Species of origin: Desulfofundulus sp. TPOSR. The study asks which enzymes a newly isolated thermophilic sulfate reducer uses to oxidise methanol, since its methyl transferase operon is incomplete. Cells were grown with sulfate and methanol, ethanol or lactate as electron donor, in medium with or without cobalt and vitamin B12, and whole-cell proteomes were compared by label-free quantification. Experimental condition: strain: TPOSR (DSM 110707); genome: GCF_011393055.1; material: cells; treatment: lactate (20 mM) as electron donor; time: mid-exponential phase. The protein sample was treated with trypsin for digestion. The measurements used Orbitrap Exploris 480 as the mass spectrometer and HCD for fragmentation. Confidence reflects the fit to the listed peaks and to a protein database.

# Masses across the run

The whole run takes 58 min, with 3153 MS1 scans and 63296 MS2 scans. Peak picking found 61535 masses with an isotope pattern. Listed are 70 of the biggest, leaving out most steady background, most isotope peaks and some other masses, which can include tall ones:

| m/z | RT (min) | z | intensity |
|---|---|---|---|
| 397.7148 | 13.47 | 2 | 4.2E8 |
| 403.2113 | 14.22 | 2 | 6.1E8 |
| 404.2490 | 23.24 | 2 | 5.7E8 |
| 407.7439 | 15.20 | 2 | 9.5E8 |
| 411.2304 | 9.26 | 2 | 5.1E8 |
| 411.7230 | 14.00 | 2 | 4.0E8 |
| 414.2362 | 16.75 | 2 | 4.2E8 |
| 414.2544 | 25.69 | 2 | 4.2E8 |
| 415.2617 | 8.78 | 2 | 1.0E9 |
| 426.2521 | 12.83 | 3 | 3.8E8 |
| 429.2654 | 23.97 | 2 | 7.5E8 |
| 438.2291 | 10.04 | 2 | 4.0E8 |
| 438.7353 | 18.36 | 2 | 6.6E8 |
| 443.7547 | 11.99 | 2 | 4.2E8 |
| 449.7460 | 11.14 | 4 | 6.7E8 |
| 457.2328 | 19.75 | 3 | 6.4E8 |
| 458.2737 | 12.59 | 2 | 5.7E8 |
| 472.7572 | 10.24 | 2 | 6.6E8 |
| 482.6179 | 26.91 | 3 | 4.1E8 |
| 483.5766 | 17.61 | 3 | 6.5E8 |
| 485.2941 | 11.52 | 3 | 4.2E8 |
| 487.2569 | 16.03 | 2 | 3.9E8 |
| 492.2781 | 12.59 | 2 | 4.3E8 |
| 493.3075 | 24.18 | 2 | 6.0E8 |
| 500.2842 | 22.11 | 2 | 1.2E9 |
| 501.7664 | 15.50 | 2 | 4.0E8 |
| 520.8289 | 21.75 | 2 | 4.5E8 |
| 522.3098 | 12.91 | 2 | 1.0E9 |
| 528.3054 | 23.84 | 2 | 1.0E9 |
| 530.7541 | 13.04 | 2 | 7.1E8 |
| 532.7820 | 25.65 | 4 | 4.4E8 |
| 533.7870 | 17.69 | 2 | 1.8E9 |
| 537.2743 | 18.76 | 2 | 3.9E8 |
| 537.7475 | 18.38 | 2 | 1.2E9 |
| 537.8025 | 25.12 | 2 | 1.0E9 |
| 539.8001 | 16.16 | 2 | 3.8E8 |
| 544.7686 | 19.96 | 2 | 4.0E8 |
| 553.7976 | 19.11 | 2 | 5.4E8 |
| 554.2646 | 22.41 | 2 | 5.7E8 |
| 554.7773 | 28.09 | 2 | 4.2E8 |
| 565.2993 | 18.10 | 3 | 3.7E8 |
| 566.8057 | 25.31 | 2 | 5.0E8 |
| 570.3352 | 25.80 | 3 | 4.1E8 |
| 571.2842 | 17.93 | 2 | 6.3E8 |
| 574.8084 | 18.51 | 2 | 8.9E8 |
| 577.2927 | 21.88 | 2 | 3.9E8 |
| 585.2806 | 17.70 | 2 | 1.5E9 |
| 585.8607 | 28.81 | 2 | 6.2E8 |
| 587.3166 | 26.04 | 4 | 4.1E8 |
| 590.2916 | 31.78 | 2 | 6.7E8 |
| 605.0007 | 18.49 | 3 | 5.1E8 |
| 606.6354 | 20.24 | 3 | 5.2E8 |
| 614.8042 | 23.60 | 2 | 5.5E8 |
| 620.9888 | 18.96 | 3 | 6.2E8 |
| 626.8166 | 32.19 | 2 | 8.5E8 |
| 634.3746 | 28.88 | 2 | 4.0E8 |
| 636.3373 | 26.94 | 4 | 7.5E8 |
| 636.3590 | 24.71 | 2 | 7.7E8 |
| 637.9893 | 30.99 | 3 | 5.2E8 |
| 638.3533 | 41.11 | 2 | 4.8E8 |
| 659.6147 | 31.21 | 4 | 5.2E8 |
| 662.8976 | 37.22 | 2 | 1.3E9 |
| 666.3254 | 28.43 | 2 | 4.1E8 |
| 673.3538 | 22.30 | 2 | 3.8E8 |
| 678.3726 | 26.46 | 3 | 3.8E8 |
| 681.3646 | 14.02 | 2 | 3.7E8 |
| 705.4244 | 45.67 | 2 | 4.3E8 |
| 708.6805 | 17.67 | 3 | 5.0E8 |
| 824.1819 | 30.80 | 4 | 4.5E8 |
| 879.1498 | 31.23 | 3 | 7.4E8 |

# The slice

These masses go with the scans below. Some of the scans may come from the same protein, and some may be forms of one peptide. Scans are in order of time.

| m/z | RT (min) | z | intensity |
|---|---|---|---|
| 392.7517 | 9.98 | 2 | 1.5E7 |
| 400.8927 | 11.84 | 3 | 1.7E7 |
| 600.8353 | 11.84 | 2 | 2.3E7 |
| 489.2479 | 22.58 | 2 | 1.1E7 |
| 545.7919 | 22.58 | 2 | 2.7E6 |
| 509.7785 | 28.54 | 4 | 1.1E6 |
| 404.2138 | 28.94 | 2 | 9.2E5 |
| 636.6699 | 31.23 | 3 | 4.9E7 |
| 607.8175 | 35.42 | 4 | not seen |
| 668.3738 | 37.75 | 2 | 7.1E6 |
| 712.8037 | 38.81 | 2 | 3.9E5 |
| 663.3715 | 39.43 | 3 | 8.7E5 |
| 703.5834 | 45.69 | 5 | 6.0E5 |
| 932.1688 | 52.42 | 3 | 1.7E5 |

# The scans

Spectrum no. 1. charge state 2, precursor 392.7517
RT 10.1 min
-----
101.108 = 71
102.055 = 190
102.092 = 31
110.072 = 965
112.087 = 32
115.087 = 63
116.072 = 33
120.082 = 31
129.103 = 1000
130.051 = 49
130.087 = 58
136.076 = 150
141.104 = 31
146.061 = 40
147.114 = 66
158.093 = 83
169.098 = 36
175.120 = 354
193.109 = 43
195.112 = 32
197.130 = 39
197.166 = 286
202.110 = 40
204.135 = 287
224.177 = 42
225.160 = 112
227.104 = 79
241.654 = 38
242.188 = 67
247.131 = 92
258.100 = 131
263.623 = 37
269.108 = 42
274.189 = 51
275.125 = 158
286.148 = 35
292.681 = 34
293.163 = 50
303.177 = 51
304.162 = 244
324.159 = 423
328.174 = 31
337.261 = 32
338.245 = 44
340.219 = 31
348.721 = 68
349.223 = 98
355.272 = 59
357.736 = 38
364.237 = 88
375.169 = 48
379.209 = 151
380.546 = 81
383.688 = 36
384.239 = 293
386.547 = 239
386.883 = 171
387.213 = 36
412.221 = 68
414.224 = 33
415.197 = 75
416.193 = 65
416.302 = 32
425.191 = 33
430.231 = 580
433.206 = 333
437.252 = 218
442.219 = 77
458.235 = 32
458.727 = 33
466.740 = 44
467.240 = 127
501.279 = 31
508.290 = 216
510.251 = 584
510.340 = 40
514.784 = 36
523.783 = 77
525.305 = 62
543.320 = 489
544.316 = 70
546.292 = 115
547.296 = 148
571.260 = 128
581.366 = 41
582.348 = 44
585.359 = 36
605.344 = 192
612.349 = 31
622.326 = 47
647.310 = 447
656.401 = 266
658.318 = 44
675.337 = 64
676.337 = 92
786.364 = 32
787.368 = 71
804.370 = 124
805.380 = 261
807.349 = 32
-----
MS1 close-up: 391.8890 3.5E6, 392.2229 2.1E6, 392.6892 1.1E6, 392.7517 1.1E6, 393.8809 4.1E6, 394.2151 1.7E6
Putative peptide: KILPEGK
Assignment confidence: 95%
Identified fragments:
101.108 → a_1
102.055 → immonium E
129.103 → y_1-H2O
130.087 → y_1-NH3
147.114 → y_1
204.135 → y_2
224.177 → b_2-H2O
225.160 → b_2-NH3
242.188 → b_2
337.261 → b_3-H2O
338.245 → b_3-NH3
355.272 → b_3
384.239 → precursor-NH3++
412.221 → y_4-H2O
430.231 → y_4
525.305 → y_5-H2O
543.320 → y_5
581.366 → b_5
656.401 → y_6

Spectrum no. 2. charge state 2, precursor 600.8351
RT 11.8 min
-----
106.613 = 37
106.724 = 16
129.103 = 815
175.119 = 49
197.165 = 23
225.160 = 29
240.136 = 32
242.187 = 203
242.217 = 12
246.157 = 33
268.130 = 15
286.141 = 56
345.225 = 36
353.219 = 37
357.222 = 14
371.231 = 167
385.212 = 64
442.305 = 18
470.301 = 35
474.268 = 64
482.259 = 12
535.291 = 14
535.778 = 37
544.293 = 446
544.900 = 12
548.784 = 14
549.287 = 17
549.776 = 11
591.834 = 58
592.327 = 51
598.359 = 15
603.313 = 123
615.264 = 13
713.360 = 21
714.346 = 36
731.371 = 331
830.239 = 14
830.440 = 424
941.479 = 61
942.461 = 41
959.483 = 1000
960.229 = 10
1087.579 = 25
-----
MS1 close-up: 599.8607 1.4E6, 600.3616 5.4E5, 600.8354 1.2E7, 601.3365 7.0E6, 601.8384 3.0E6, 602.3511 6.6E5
Putative peptide: LKEVQEEVAR
Assignment confidence: 99%
Identified fragments:
175.119 → y_1
225.160 → b_2-NH3
242.187 → b_2
246.157 → y_2
345.225 → y_3
353.219 → b_3-H2O
371.231 → b_3
442.305 → a_4
470.301 → b_4
474.268 → y_4
535.291 → y_9-H2O++
535.778 → y_9-NH3++
544.293 → y_9++
591.834 → precursor-H2O++
592.327 → precursor-NH3++
598.359 → b_5
603.313 → y_5
713.360 → y_6-H2O
714.346 → y_6-NH3
731.371 → y_6
830.440 → y_7
941.479 → y_8-H2O
942.461 → y_8-NH3
959.483 → y_8
1087.579 → y_9

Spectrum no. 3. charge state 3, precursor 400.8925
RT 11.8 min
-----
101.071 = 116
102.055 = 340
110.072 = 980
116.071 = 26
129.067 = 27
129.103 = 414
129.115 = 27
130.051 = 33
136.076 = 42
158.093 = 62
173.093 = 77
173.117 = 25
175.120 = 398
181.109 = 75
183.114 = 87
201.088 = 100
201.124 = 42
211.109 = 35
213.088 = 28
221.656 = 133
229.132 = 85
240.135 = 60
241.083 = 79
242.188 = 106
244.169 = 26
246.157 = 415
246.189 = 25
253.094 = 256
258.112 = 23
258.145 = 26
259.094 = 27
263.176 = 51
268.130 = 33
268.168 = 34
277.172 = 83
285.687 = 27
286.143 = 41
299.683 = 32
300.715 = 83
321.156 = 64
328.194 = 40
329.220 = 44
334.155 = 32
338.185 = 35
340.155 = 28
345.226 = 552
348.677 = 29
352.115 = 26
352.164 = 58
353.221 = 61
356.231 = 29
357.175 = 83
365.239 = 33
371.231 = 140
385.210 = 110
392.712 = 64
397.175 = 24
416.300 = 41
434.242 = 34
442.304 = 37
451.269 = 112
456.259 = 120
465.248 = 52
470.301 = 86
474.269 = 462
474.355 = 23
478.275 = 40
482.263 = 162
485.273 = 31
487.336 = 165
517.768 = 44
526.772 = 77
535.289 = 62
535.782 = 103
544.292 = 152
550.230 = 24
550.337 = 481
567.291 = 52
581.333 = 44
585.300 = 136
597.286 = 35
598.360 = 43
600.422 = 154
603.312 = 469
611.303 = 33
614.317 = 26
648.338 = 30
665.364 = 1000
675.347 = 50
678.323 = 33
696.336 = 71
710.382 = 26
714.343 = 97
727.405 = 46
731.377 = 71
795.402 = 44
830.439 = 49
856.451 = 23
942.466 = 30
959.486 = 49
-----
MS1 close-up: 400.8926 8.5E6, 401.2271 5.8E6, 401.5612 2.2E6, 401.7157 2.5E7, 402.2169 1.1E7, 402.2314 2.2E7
Same neutral mass as scan 2, in a different charge state and at about the same time. The peaks in common include scan 2's y_2, y_3, y_4, y_5, y_6, y_7, y_8 and y_9++.
Putative peptide: LKEVQEEVAR
Assignment confidence: 99%
Identified fragments:
101.071 → immonium Q
102.055 → immonium E
129.115 → immonium R
158.093 → y_1-NH3
173.117 → y_3++
175.120 → y_1
229.132 → y_2-NH3
242.188 → b_2
246.157 → y_2
299.683 → b_5++
345.226 → y_3
353.221 → b_3-H2O
371.231 → b_3
442.304 → a_4
456.259 → y_4-H2O
470.301 → b_4
474.269 → y_4
485.273 → int. KEVQ
535.289 → y_9-H2O++
535.782 → y_9-NH3++
544.292 → y_9++
581.333 → b_5-NH3
585.300 → y_5-H2O
598.360 → b_5
603.312 → y_5
710.382 → b_6-NH3
714.343 → y_6-NH3
727.405 → b_6
731.377 → y_6
830.439 → y_7
856.451 → b_7
942.466 → y_8-NH3
959.486 → y_8

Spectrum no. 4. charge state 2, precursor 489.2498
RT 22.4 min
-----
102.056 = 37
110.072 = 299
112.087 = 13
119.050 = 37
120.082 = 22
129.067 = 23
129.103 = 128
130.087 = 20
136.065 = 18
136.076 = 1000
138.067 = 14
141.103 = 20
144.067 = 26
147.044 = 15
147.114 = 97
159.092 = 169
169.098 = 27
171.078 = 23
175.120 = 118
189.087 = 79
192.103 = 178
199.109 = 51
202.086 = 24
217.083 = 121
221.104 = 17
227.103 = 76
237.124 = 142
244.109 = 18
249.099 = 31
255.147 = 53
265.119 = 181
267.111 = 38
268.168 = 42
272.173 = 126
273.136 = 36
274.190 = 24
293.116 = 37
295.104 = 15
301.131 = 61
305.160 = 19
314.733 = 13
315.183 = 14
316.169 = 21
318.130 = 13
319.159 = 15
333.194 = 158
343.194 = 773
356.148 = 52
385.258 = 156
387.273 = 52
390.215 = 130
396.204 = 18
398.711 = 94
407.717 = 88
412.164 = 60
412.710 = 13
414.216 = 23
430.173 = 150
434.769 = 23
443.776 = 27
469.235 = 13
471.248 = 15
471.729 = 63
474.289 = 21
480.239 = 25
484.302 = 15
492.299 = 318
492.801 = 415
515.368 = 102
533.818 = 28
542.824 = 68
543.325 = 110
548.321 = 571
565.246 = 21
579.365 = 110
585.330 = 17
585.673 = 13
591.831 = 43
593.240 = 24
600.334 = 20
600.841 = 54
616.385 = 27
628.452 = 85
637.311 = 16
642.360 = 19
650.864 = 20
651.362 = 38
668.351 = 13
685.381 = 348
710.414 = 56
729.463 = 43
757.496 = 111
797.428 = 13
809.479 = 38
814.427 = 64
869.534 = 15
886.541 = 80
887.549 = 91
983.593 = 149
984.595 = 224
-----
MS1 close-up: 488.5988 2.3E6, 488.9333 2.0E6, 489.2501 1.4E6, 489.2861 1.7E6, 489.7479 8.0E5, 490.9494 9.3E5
Putative peptide: YEHYLPR
Assignment confidence: 99%
Identified fragments:
102.056 → immonium E
110.072 → immonium H
112.087 → immonium R-NH3
136.076 → immonium Y
175.120 → y_1
249.099 → int. EH-H2O
255.147 → y_2-NH3
265.119 → a_2
267.111 → int. EH
272.173 → y_2
273.136 → int. HY-CO
293.116 → b_2
301.131 → int. HY
343.194 → y_5++
385.258 → y_3
398.711 → y_6-H2O++
407.717 → y_6++
412.164 → b_3-H2O
414.216 → int. HYL
430.173 → b_3
480.239 → precursor-H2O++
548.321 → y_4
565.246 → a_4
593.240 → b_4
668.351 → y_5-NH3
685.381 → y_5
814.427 → y_6

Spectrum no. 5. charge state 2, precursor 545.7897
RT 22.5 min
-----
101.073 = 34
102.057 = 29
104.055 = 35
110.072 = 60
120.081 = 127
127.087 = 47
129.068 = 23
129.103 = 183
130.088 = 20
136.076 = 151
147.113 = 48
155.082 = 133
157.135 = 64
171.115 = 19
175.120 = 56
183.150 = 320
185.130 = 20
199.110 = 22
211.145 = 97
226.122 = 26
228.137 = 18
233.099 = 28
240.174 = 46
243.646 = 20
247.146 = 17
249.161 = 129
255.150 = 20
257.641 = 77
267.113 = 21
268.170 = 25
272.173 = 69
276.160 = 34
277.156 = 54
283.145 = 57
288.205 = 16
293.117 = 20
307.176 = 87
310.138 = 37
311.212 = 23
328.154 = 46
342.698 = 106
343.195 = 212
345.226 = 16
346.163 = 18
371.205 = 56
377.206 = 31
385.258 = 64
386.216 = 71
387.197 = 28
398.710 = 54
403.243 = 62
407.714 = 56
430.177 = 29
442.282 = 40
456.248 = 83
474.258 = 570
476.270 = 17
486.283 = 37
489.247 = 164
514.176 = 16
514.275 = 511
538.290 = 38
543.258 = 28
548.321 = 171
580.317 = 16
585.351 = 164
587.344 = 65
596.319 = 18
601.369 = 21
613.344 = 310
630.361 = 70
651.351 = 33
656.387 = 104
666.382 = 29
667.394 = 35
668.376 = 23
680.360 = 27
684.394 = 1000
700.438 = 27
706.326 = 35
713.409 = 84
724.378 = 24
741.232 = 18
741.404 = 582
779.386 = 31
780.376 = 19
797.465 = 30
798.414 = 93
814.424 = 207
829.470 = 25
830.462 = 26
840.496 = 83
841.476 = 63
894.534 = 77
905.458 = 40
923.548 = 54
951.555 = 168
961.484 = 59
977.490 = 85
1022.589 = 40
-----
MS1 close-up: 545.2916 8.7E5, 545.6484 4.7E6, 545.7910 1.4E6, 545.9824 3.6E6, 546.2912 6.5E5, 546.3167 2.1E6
Relative to scan 4, this peptide measures about 113.08 Da heavier. Shared peaks include that scan's y_1, y_2, y_3, y_4, y_5++, y_6 and y_6++. Moved by the same mass: scan 4's b_3 to 543.258 (b_4 here), b_4 to 706.326 (b_5 here).
Putative peptide: IYEHYLPR
Assignment confidence: 99%
Identified fragments:
102.057 → immonium E
110.072 → immonium H
136.076 → immonium Y
175.120 → y_1
249.161 → a_2
255.150 → y_2-NH3
272.173 → y_2
277.156 → b_2
343.195 → y_5++
385.258 → y_3
398.710 → y_6-H2O++
407.714 → y_6++
489.247 → y_7++
543.258 → b_4
548.321 → y_4
706.326 → b_5
814.424 → y_6
977.490 → y_7

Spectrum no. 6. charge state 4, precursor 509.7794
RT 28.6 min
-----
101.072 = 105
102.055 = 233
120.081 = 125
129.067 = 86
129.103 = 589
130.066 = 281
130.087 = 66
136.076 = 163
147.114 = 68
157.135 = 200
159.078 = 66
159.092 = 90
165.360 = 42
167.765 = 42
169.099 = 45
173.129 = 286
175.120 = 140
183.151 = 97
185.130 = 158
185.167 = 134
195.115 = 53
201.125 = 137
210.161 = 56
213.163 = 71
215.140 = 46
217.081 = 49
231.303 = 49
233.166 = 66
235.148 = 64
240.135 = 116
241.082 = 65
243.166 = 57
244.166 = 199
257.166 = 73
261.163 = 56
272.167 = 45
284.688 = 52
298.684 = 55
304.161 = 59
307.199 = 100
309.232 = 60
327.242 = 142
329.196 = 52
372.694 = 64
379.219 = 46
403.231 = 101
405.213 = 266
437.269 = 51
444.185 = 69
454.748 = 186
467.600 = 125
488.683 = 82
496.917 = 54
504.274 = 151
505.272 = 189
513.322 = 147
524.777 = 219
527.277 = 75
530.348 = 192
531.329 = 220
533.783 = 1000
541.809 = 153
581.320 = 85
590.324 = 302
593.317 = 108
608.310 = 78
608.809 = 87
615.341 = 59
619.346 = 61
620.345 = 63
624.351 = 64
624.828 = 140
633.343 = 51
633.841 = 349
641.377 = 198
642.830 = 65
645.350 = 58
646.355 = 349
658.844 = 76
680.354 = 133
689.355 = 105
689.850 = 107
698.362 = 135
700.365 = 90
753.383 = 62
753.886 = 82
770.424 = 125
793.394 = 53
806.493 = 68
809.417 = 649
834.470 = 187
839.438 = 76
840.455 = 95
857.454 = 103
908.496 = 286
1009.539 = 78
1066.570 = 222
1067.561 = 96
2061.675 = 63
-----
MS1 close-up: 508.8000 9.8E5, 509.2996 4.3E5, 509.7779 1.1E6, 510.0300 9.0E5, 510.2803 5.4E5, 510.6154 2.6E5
Putative peptide: KVVWQESLGTVYDKVER
Assignment confidence: 99%
Identified fragments:
101.072 → immonium Q
102.055 → immonium E
136.076 → immonium Y
159.078 → int. GT
159.092 → immonium W
173.129 → int. SL-CO
175.120 → y_1
201.125 → int. SL
210.161 → b_2-H2O
217.081 → int. ES
257.166 → b_4++
304.161 → y_2
309.232 → b_3-H2O
327.242 → b_3
403.231 → y_3
405.213 → y_6++
454.748 → y_7++
505.272 → y_8++
513.322 → b_4
524.777 → y_9-H2O++
531.329 → y_4
533.783 → y_9++
581.320 → y_10-H2O++
590.324 → y_10++
624.351 → b_5-NH3
624.828 → y_11-H2O++
633.841 → y_11++
641.377 → b_5
646.355 → y_5
689.355 → y_12-H2O++
689.850 → y_12-NH3++
698.362 → y_12++
753.383 → b_13++
753.886 → y_13-NH3++
770.424 → b_6
809.417 → y_6
839.438 → b_7-H2O
857.454 → b_7
908.496 → y_7
1009.539 → y_8
1066.570 → y_9

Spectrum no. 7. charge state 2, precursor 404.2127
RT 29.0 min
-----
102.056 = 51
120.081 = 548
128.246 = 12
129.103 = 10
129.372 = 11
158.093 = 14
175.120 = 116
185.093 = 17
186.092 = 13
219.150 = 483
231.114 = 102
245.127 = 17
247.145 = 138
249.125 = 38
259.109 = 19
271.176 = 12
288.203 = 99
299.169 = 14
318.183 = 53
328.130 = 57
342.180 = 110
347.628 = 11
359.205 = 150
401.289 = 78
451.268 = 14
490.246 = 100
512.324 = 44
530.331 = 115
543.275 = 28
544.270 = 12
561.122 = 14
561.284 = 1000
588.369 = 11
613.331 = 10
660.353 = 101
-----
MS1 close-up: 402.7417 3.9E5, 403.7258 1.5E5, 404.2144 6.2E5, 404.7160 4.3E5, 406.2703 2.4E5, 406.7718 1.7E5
Putative peptide: FVAMPSR
Assignment confidence: 99%
Identified fragments:
120.081 → immonium F
158.093 → y_1-NH3
175.120 → y_1
185.093 → int. PS
219.150 → a_2
245.127 → y_2-NH3
247.145 → b_2
318.183 → b_3
342.180 → y_3-NH3
359.205 → y_3
490.246 → y_4
543.275 → y_5-H2O
561.284 → y_5
660.353 → y_6

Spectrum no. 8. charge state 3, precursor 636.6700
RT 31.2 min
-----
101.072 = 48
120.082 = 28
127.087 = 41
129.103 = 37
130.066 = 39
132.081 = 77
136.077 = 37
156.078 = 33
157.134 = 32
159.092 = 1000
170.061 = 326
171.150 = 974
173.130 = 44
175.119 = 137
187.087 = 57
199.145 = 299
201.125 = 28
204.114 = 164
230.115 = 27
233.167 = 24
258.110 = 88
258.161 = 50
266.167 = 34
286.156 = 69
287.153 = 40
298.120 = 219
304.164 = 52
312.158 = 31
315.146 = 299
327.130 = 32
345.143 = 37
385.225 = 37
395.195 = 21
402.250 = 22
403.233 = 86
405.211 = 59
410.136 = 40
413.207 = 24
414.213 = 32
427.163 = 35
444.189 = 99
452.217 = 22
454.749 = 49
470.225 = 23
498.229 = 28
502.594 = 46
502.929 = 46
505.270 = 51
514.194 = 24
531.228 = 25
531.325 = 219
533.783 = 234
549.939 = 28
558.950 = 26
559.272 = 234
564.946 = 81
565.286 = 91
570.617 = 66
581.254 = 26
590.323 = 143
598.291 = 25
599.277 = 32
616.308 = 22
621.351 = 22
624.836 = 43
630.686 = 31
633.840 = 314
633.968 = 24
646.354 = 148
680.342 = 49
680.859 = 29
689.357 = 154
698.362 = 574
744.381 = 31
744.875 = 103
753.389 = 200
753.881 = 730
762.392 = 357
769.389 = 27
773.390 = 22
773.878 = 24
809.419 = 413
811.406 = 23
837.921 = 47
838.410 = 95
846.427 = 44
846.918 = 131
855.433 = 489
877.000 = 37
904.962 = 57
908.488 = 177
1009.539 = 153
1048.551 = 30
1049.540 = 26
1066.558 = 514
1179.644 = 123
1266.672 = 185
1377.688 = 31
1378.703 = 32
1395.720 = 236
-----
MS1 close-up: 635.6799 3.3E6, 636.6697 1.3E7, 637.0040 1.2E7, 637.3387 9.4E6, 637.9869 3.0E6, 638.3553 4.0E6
Against scan 6, this peptide measures about 128.10 Da lighter. Shared peaks include scan 6's y_7++, y_8, y_8++, y_9, y_9++, y_10++, y_11++ and y_12++. Shifted by that mass: that scan's b_3 to 199.145 (b_2 here), b_4 to 385.225 (b_3 here).
Putative peptide: VVWQESLGTVYDKVER
Assignment confidence: 99%
Identified fragments:
101.072 → immonium Q
136.077 → immonium Y
159.092 → immonium W
171.150 → a_2
173.130 → int. SL-CO
175.119 → y_1
199.145 → b_2
201.125 → int. SL
230.115 → int. QE-CO
258.110 → int. QE
266.167 → y_4++
286.156 → y_2-H2O
287.153 → int. WQ-CO
304.164 → y_2
315.146 → int. WQ
327.130 → int. QES-H2O
345.143 → int. QES
385.225 → b_3
403.233 → y_3
405.211 → y_6++
414.213 → int. VWQ
444.189 → int. WQE
454.749 → y_7++
505.270 → y_8++
531.325 → y_4
533.783 → y_9++
590.323 → y_10++
624.836 → y_11-H2O++
633.840 → y_11++
646.354 → y_5
689.357 → y_12-H2O++
698.362 → y_12++
744.381 → b_13-H2O++
744.875 → b_13-NH3++
753.389 → b_13++
753.881 → y_13-NH3++
762.392 → y_13++
809.419 → y_6
846.427 → y_14-H2O++
846.918 → y_14-NH3++
855.433 → y_14++
904.962 → y_15++
908.488 → y_7
1009.539 → y_8
1048.551 → y_9-H2O
1049.540 → y_9-NH3
1066.558 → y_9
1179.644 → y_10
1266.672 → y_11
1377.688 → b_12
1378.703 → y_12-NH3
1395.720 → y_12

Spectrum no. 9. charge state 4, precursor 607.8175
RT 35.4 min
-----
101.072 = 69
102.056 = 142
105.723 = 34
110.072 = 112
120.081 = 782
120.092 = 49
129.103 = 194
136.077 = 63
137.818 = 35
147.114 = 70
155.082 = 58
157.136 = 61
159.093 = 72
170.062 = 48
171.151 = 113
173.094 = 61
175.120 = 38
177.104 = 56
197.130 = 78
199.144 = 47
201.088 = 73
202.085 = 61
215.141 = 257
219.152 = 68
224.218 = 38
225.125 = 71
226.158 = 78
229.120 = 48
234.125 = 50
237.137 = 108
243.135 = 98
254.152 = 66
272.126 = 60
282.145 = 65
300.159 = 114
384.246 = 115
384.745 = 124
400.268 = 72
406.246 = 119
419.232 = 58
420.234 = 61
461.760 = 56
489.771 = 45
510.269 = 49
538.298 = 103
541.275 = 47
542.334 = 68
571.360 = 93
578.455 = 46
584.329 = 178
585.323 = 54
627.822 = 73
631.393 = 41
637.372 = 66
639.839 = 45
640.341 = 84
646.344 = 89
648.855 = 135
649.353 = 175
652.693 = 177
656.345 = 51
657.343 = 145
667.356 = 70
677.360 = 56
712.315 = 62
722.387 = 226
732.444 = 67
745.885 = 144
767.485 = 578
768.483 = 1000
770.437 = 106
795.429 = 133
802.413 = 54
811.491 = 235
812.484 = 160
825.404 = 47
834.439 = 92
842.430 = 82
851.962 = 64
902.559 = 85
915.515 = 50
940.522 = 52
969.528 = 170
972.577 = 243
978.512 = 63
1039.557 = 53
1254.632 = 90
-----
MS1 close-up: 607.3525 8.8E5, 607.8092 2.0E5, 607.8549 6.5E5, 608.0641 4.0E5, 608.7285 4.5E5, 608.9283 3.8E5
Putative peptide: no peptide assigned

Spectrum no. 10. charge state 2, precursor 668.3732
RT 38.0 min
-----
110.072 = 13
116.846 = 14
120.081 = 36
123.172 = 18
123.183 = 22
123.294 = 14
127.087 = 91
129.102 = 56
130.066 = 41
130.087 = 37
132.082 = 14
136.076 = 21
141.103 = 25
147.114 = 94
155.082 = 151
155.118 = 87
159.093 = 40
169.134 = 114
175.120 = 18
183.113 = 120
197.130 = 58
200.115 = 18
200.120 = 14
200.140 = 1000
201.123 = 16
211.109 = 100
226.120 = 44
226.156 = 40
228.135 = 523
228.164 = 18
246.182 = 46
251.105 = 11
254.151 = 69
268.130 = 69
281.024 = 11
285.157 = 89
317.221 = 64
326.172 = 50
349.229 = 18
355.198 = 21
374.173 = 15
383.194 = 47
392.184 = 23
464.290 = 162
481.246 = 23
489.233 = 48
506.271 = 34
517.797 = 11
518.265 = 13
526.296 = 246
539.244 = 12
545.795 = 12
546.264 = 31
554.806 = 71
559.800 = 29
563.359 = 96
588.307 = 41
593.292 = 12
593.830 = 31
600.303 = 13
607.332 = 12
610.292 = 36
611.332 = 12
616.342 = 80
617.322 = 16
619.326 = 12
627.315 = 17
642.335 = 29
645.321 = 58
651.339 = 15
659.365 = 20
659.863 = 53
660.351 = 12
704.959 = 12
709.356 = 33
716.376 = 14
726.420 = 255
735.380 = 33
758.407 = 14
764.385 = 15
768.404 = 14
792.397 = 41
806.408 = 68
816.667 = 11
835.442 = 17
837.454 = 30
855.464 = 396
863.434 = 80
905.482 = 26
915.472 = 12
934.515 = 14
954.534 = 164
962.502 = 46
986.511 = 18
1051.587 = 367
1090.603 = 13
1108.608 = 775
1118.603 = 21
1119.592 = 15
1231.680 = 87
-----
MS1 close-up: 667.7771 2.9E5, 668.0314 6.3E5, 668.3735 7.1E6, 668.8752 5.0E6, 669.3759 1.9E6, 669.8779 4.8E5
Putative peptide: NLGPVEYVFAVK
Assignment confidence: 99%
Identified fragments:
120.081 → immonium F
127.087 → int. GP-CO
129.102 → y_1-H2O
130.087 → y_1-NH3
136.076 → immonium Y
147.114 → y_1
155.082 → int. GP
169.134 → int. PV-CO
197.130 → int. PV
200.140 → a_2
211.109 → b_2-NH3
228.135 → b_2
246.182 → y_2
254.151 → int. GPV
268.130 → b_3-NH3
285.157 → b_3
317.221 → y_3
326.172 → int. PVE
355.198 → y_6-NH3++
374.173 → int. VEY-H2O
383.194 → int. GPVE
392.184 → int. VEY
464.290 → y_4
481.246 → int. YVFA
526.296 → y_9++
554.806 → y_10++
563.359 → y_5
588.307 → int. PVEYV
593.292 → b_6-NH3
659.365 → precursor-H2O++
659.863 → precursor-NH3++
726.420 → y_6
837.454 → y_7-H2O
855.464 → y_7
954.534 → y_8
1051.587 → y_9
1090.603 → y_10-H2O
1108.608 → y_10

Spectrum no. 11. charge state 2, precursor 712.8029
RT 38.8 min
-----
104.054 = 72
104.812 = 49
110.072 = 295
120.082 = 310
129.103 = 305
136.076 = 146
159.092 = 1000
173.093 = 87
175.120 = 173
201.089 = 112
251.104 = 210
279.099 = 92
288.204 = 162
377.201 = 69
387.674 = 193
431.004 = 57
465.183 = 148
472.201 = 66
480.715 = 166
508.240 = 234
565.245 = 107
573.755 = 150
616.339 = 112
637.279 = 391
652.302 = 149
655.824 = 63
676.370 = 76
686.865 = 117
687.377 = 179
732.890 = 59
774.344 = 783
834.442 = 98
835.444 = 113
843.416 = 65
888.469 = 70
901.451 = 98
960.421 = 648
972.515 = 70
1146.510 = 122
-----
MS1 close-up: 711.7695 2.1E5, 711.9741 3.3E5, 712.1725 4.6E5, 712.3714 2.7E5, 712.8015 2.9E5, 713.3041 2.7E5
Putative peptide: DYWWHEMMAR
Assignment confidence: 99%
Identified fragments:
104.054 → immonium M
110.072 → immonium H
136.076 → immonium Y
159.092 → immonium W
175.120 → y_1
251.104 → a_2
279.099 → b_2
377.201 → y_3
387.674 → y_6++
465.183 → b_3
472.201 → y_7-NH3++
480.715 → y_7++
508.240 → y_4
565.245 → y_8-NH3++
573.755 → y_8++
637.279 → y_5
774.344 → y_6
960.421 → y_7
1146.510 → y_8

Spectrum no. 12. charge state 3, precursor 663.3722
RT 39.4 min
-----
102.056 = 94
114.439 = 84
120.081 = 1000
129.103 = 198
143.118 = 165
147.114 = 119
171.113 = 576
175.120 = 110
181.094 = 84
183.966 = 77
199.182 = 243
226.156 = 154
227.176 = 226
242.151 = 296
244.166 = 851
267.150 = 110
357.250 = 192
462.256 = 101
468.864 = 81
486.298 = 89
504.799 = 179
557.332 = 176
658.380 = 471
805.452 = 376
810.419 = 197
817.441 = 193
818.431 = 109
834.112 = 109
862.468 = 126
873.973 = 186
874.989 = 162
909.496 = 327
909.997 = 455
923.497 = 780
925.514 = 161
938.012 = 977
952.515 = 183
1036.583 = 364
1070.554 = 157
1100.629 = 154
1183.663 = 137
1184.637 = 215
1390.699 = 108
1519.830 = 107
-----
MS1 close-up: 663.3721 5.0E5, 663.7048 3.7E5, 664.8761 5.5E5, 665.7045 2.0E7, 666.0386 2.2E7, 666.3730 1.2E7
Putative peptide: IGALARPEDIFFTAELPK
Assignment confidence: 99%
Identified fragments:
102.056 → immonium E
120.081 → immonium F
129.103 → y_1-H2O
143.118 → a_2
147.114 → y_1
171.113 → b_2
226.156 → y_2-H2O
242.151 → b_3
244.166 → y_2
357.250 → y_3
462.256 → b_9++
486.298 → y_4
557.332 → y_5
658.380 → y_6
805.452 → y_7
817.441 → y_14++
873.973 → y_15++
909.496 → y_16++
909.997 → y_16++ isotope
923.497 → b_9
938.012 → y_17++
952.515 → y_8
1036.583 → b_10
1183.663 → b_11

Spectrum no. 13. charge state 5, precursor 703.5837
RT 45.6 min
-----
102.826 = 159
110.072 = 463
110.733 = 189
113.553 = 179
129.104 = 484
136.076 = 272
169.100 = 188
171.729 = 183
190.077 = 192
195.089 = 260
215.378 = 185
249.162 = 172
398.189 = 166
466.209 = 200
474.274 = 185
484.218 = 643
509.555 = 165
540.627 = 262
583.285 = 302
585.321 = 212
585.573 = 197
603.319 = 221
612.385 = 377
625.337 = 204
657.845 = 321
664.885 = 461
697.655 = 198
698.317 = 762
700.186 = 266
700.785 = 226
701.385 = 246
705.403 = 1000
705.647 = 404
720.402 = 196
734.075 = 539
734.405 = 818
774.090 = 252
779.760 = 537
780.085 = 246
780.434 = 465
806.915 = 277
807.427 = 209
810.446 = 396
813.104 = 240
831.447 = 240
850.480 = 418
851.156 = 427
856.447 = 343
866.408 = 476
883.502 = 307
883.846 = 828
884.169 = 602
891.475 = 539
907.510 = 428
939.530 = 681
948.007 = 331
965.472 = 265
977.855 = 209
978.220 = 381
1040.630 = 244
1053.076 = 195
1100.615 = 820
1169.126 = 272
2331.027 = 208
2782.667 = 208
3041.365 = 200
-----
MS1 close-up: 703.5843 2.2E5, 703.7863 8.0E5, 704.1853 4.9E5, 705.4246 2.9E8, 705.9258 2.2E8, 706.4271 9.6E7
Putative peptide: HGSTTVDPAVLVHPAEVALYKKLKEVQEEVAR
Assignment confidence: 90%
Identified fragments:
110.072 → immonium H
136.076 → immonium Y
169.100 → int. PA
195.089 → b_2
398.189 → b_8++
466.209 → b_5-H2O
474.274 → y_4
484.218 → b_5
583.285 → b_6
603.319 → y_5
657.845 → b_13++
664.885 → y_11++
698.317 → b_7
700.186 → precursor-NH3^5
720.402 → y_12-NH3++
734.075 → y_19+++
734.405 → y_19+++ isotope
779.760 → y_20+++
810.446 → y_13++
850.480 → y_22+++
866.408 → b_9
883.502 → y_23+++
891.475 → b_18++
939.530 → y_25+++
948.007 → b_19++
965.472 → b_10
1100.615 → y_19++

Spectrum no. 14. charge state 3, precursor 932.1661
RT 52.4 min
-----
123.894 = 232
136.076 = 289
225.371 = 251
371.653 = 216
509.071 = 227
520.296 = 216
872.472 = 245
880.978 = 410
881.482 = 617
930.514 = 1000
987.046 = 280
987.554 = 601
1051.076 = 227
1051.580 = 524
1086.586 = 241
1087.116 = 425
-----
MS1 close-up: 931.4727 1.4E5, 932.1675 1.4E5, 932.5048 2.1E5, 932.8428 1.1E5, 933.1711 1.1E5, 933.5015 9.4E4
Putative peptide: DIAHPINSSARAIIETAVLQAYEQAI
Assignment confidence: 60%
Identified fragments:
136.076 → immonium Y
872.472 → b_17-NH3++
880.978 → b_17++
881.482 → b_17++ isotope
930.514 → b_18++
987.046 → b_19++
987.554 → b_19++ isotope
1051.076 → b_20++
1051.580 → b_20++ isotope
1086.586 → b_21++

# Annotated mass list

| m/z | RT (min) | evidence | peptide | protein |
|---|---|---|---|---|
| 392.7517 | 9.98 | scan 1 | KILPEGK | spoVG |
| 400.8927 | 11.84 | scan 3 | LKEVQEEVAR | glyS |
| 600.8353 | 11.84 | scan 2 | LKEVQEEVAR | glyS |
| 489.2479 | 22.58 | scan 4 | YEHYLPR | glyS |
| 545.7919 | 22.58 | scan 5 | IYEHYLPR | glyS |
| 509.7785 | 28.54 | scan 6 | KVVWQESLGTVYDKVER | glyS |
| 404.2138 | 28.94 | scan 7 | FVAMPSR | spoVG |
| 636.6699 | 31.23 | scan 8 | VVWQESLGTVYDKVER | glyS |
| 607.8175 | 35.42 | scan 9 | unknown | - |
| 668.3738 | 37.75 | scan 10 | NLGPVEYVFAVK | glyS |
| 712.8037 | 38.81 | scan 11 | DYWWHEMMAR | acsA |
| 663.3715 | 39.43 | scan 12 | IGALARPEDIFFTAELPK | acsA |
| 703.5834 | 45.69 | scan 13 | HGSTTVDPAVLVHPAEVALYKKLKEVQEEVAR | glyS |
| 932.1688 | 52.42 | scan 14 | DIAHPINSSARAIIETAVLQAYEQAI (uncertain) | spoVG, if the peptide is right |

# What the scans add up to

- Scans 1 and 7: 2 peptides of Putative septation protein SpoVG (spoVG, A0A1M6CUM7, Desulfofundulus thermosubterraneus). These scans cover residues 10-16 and 44-50 of its 84 residues. Scan 14 may belong here too.
- Scans 2, 3, 4, 5, 6, 8, 10 and 13: 7 peptides of Glycine--tRNA ligase beta subunit (glyS, A0A1M6A5V4, Desulfofundulus thermosubterraneus). These scans cover residues 109-120, 350-366, 432-439 and 599-630 of its 701 residues.
- Scans 11 and 12: 2 peptides of Acetyl-coenzyme A synthetase (acsA, A0A1M6ANU2, Desulfofundulus thermosubterraneus). These scans cover residues 237-246 and 590-607 of its 651 residues.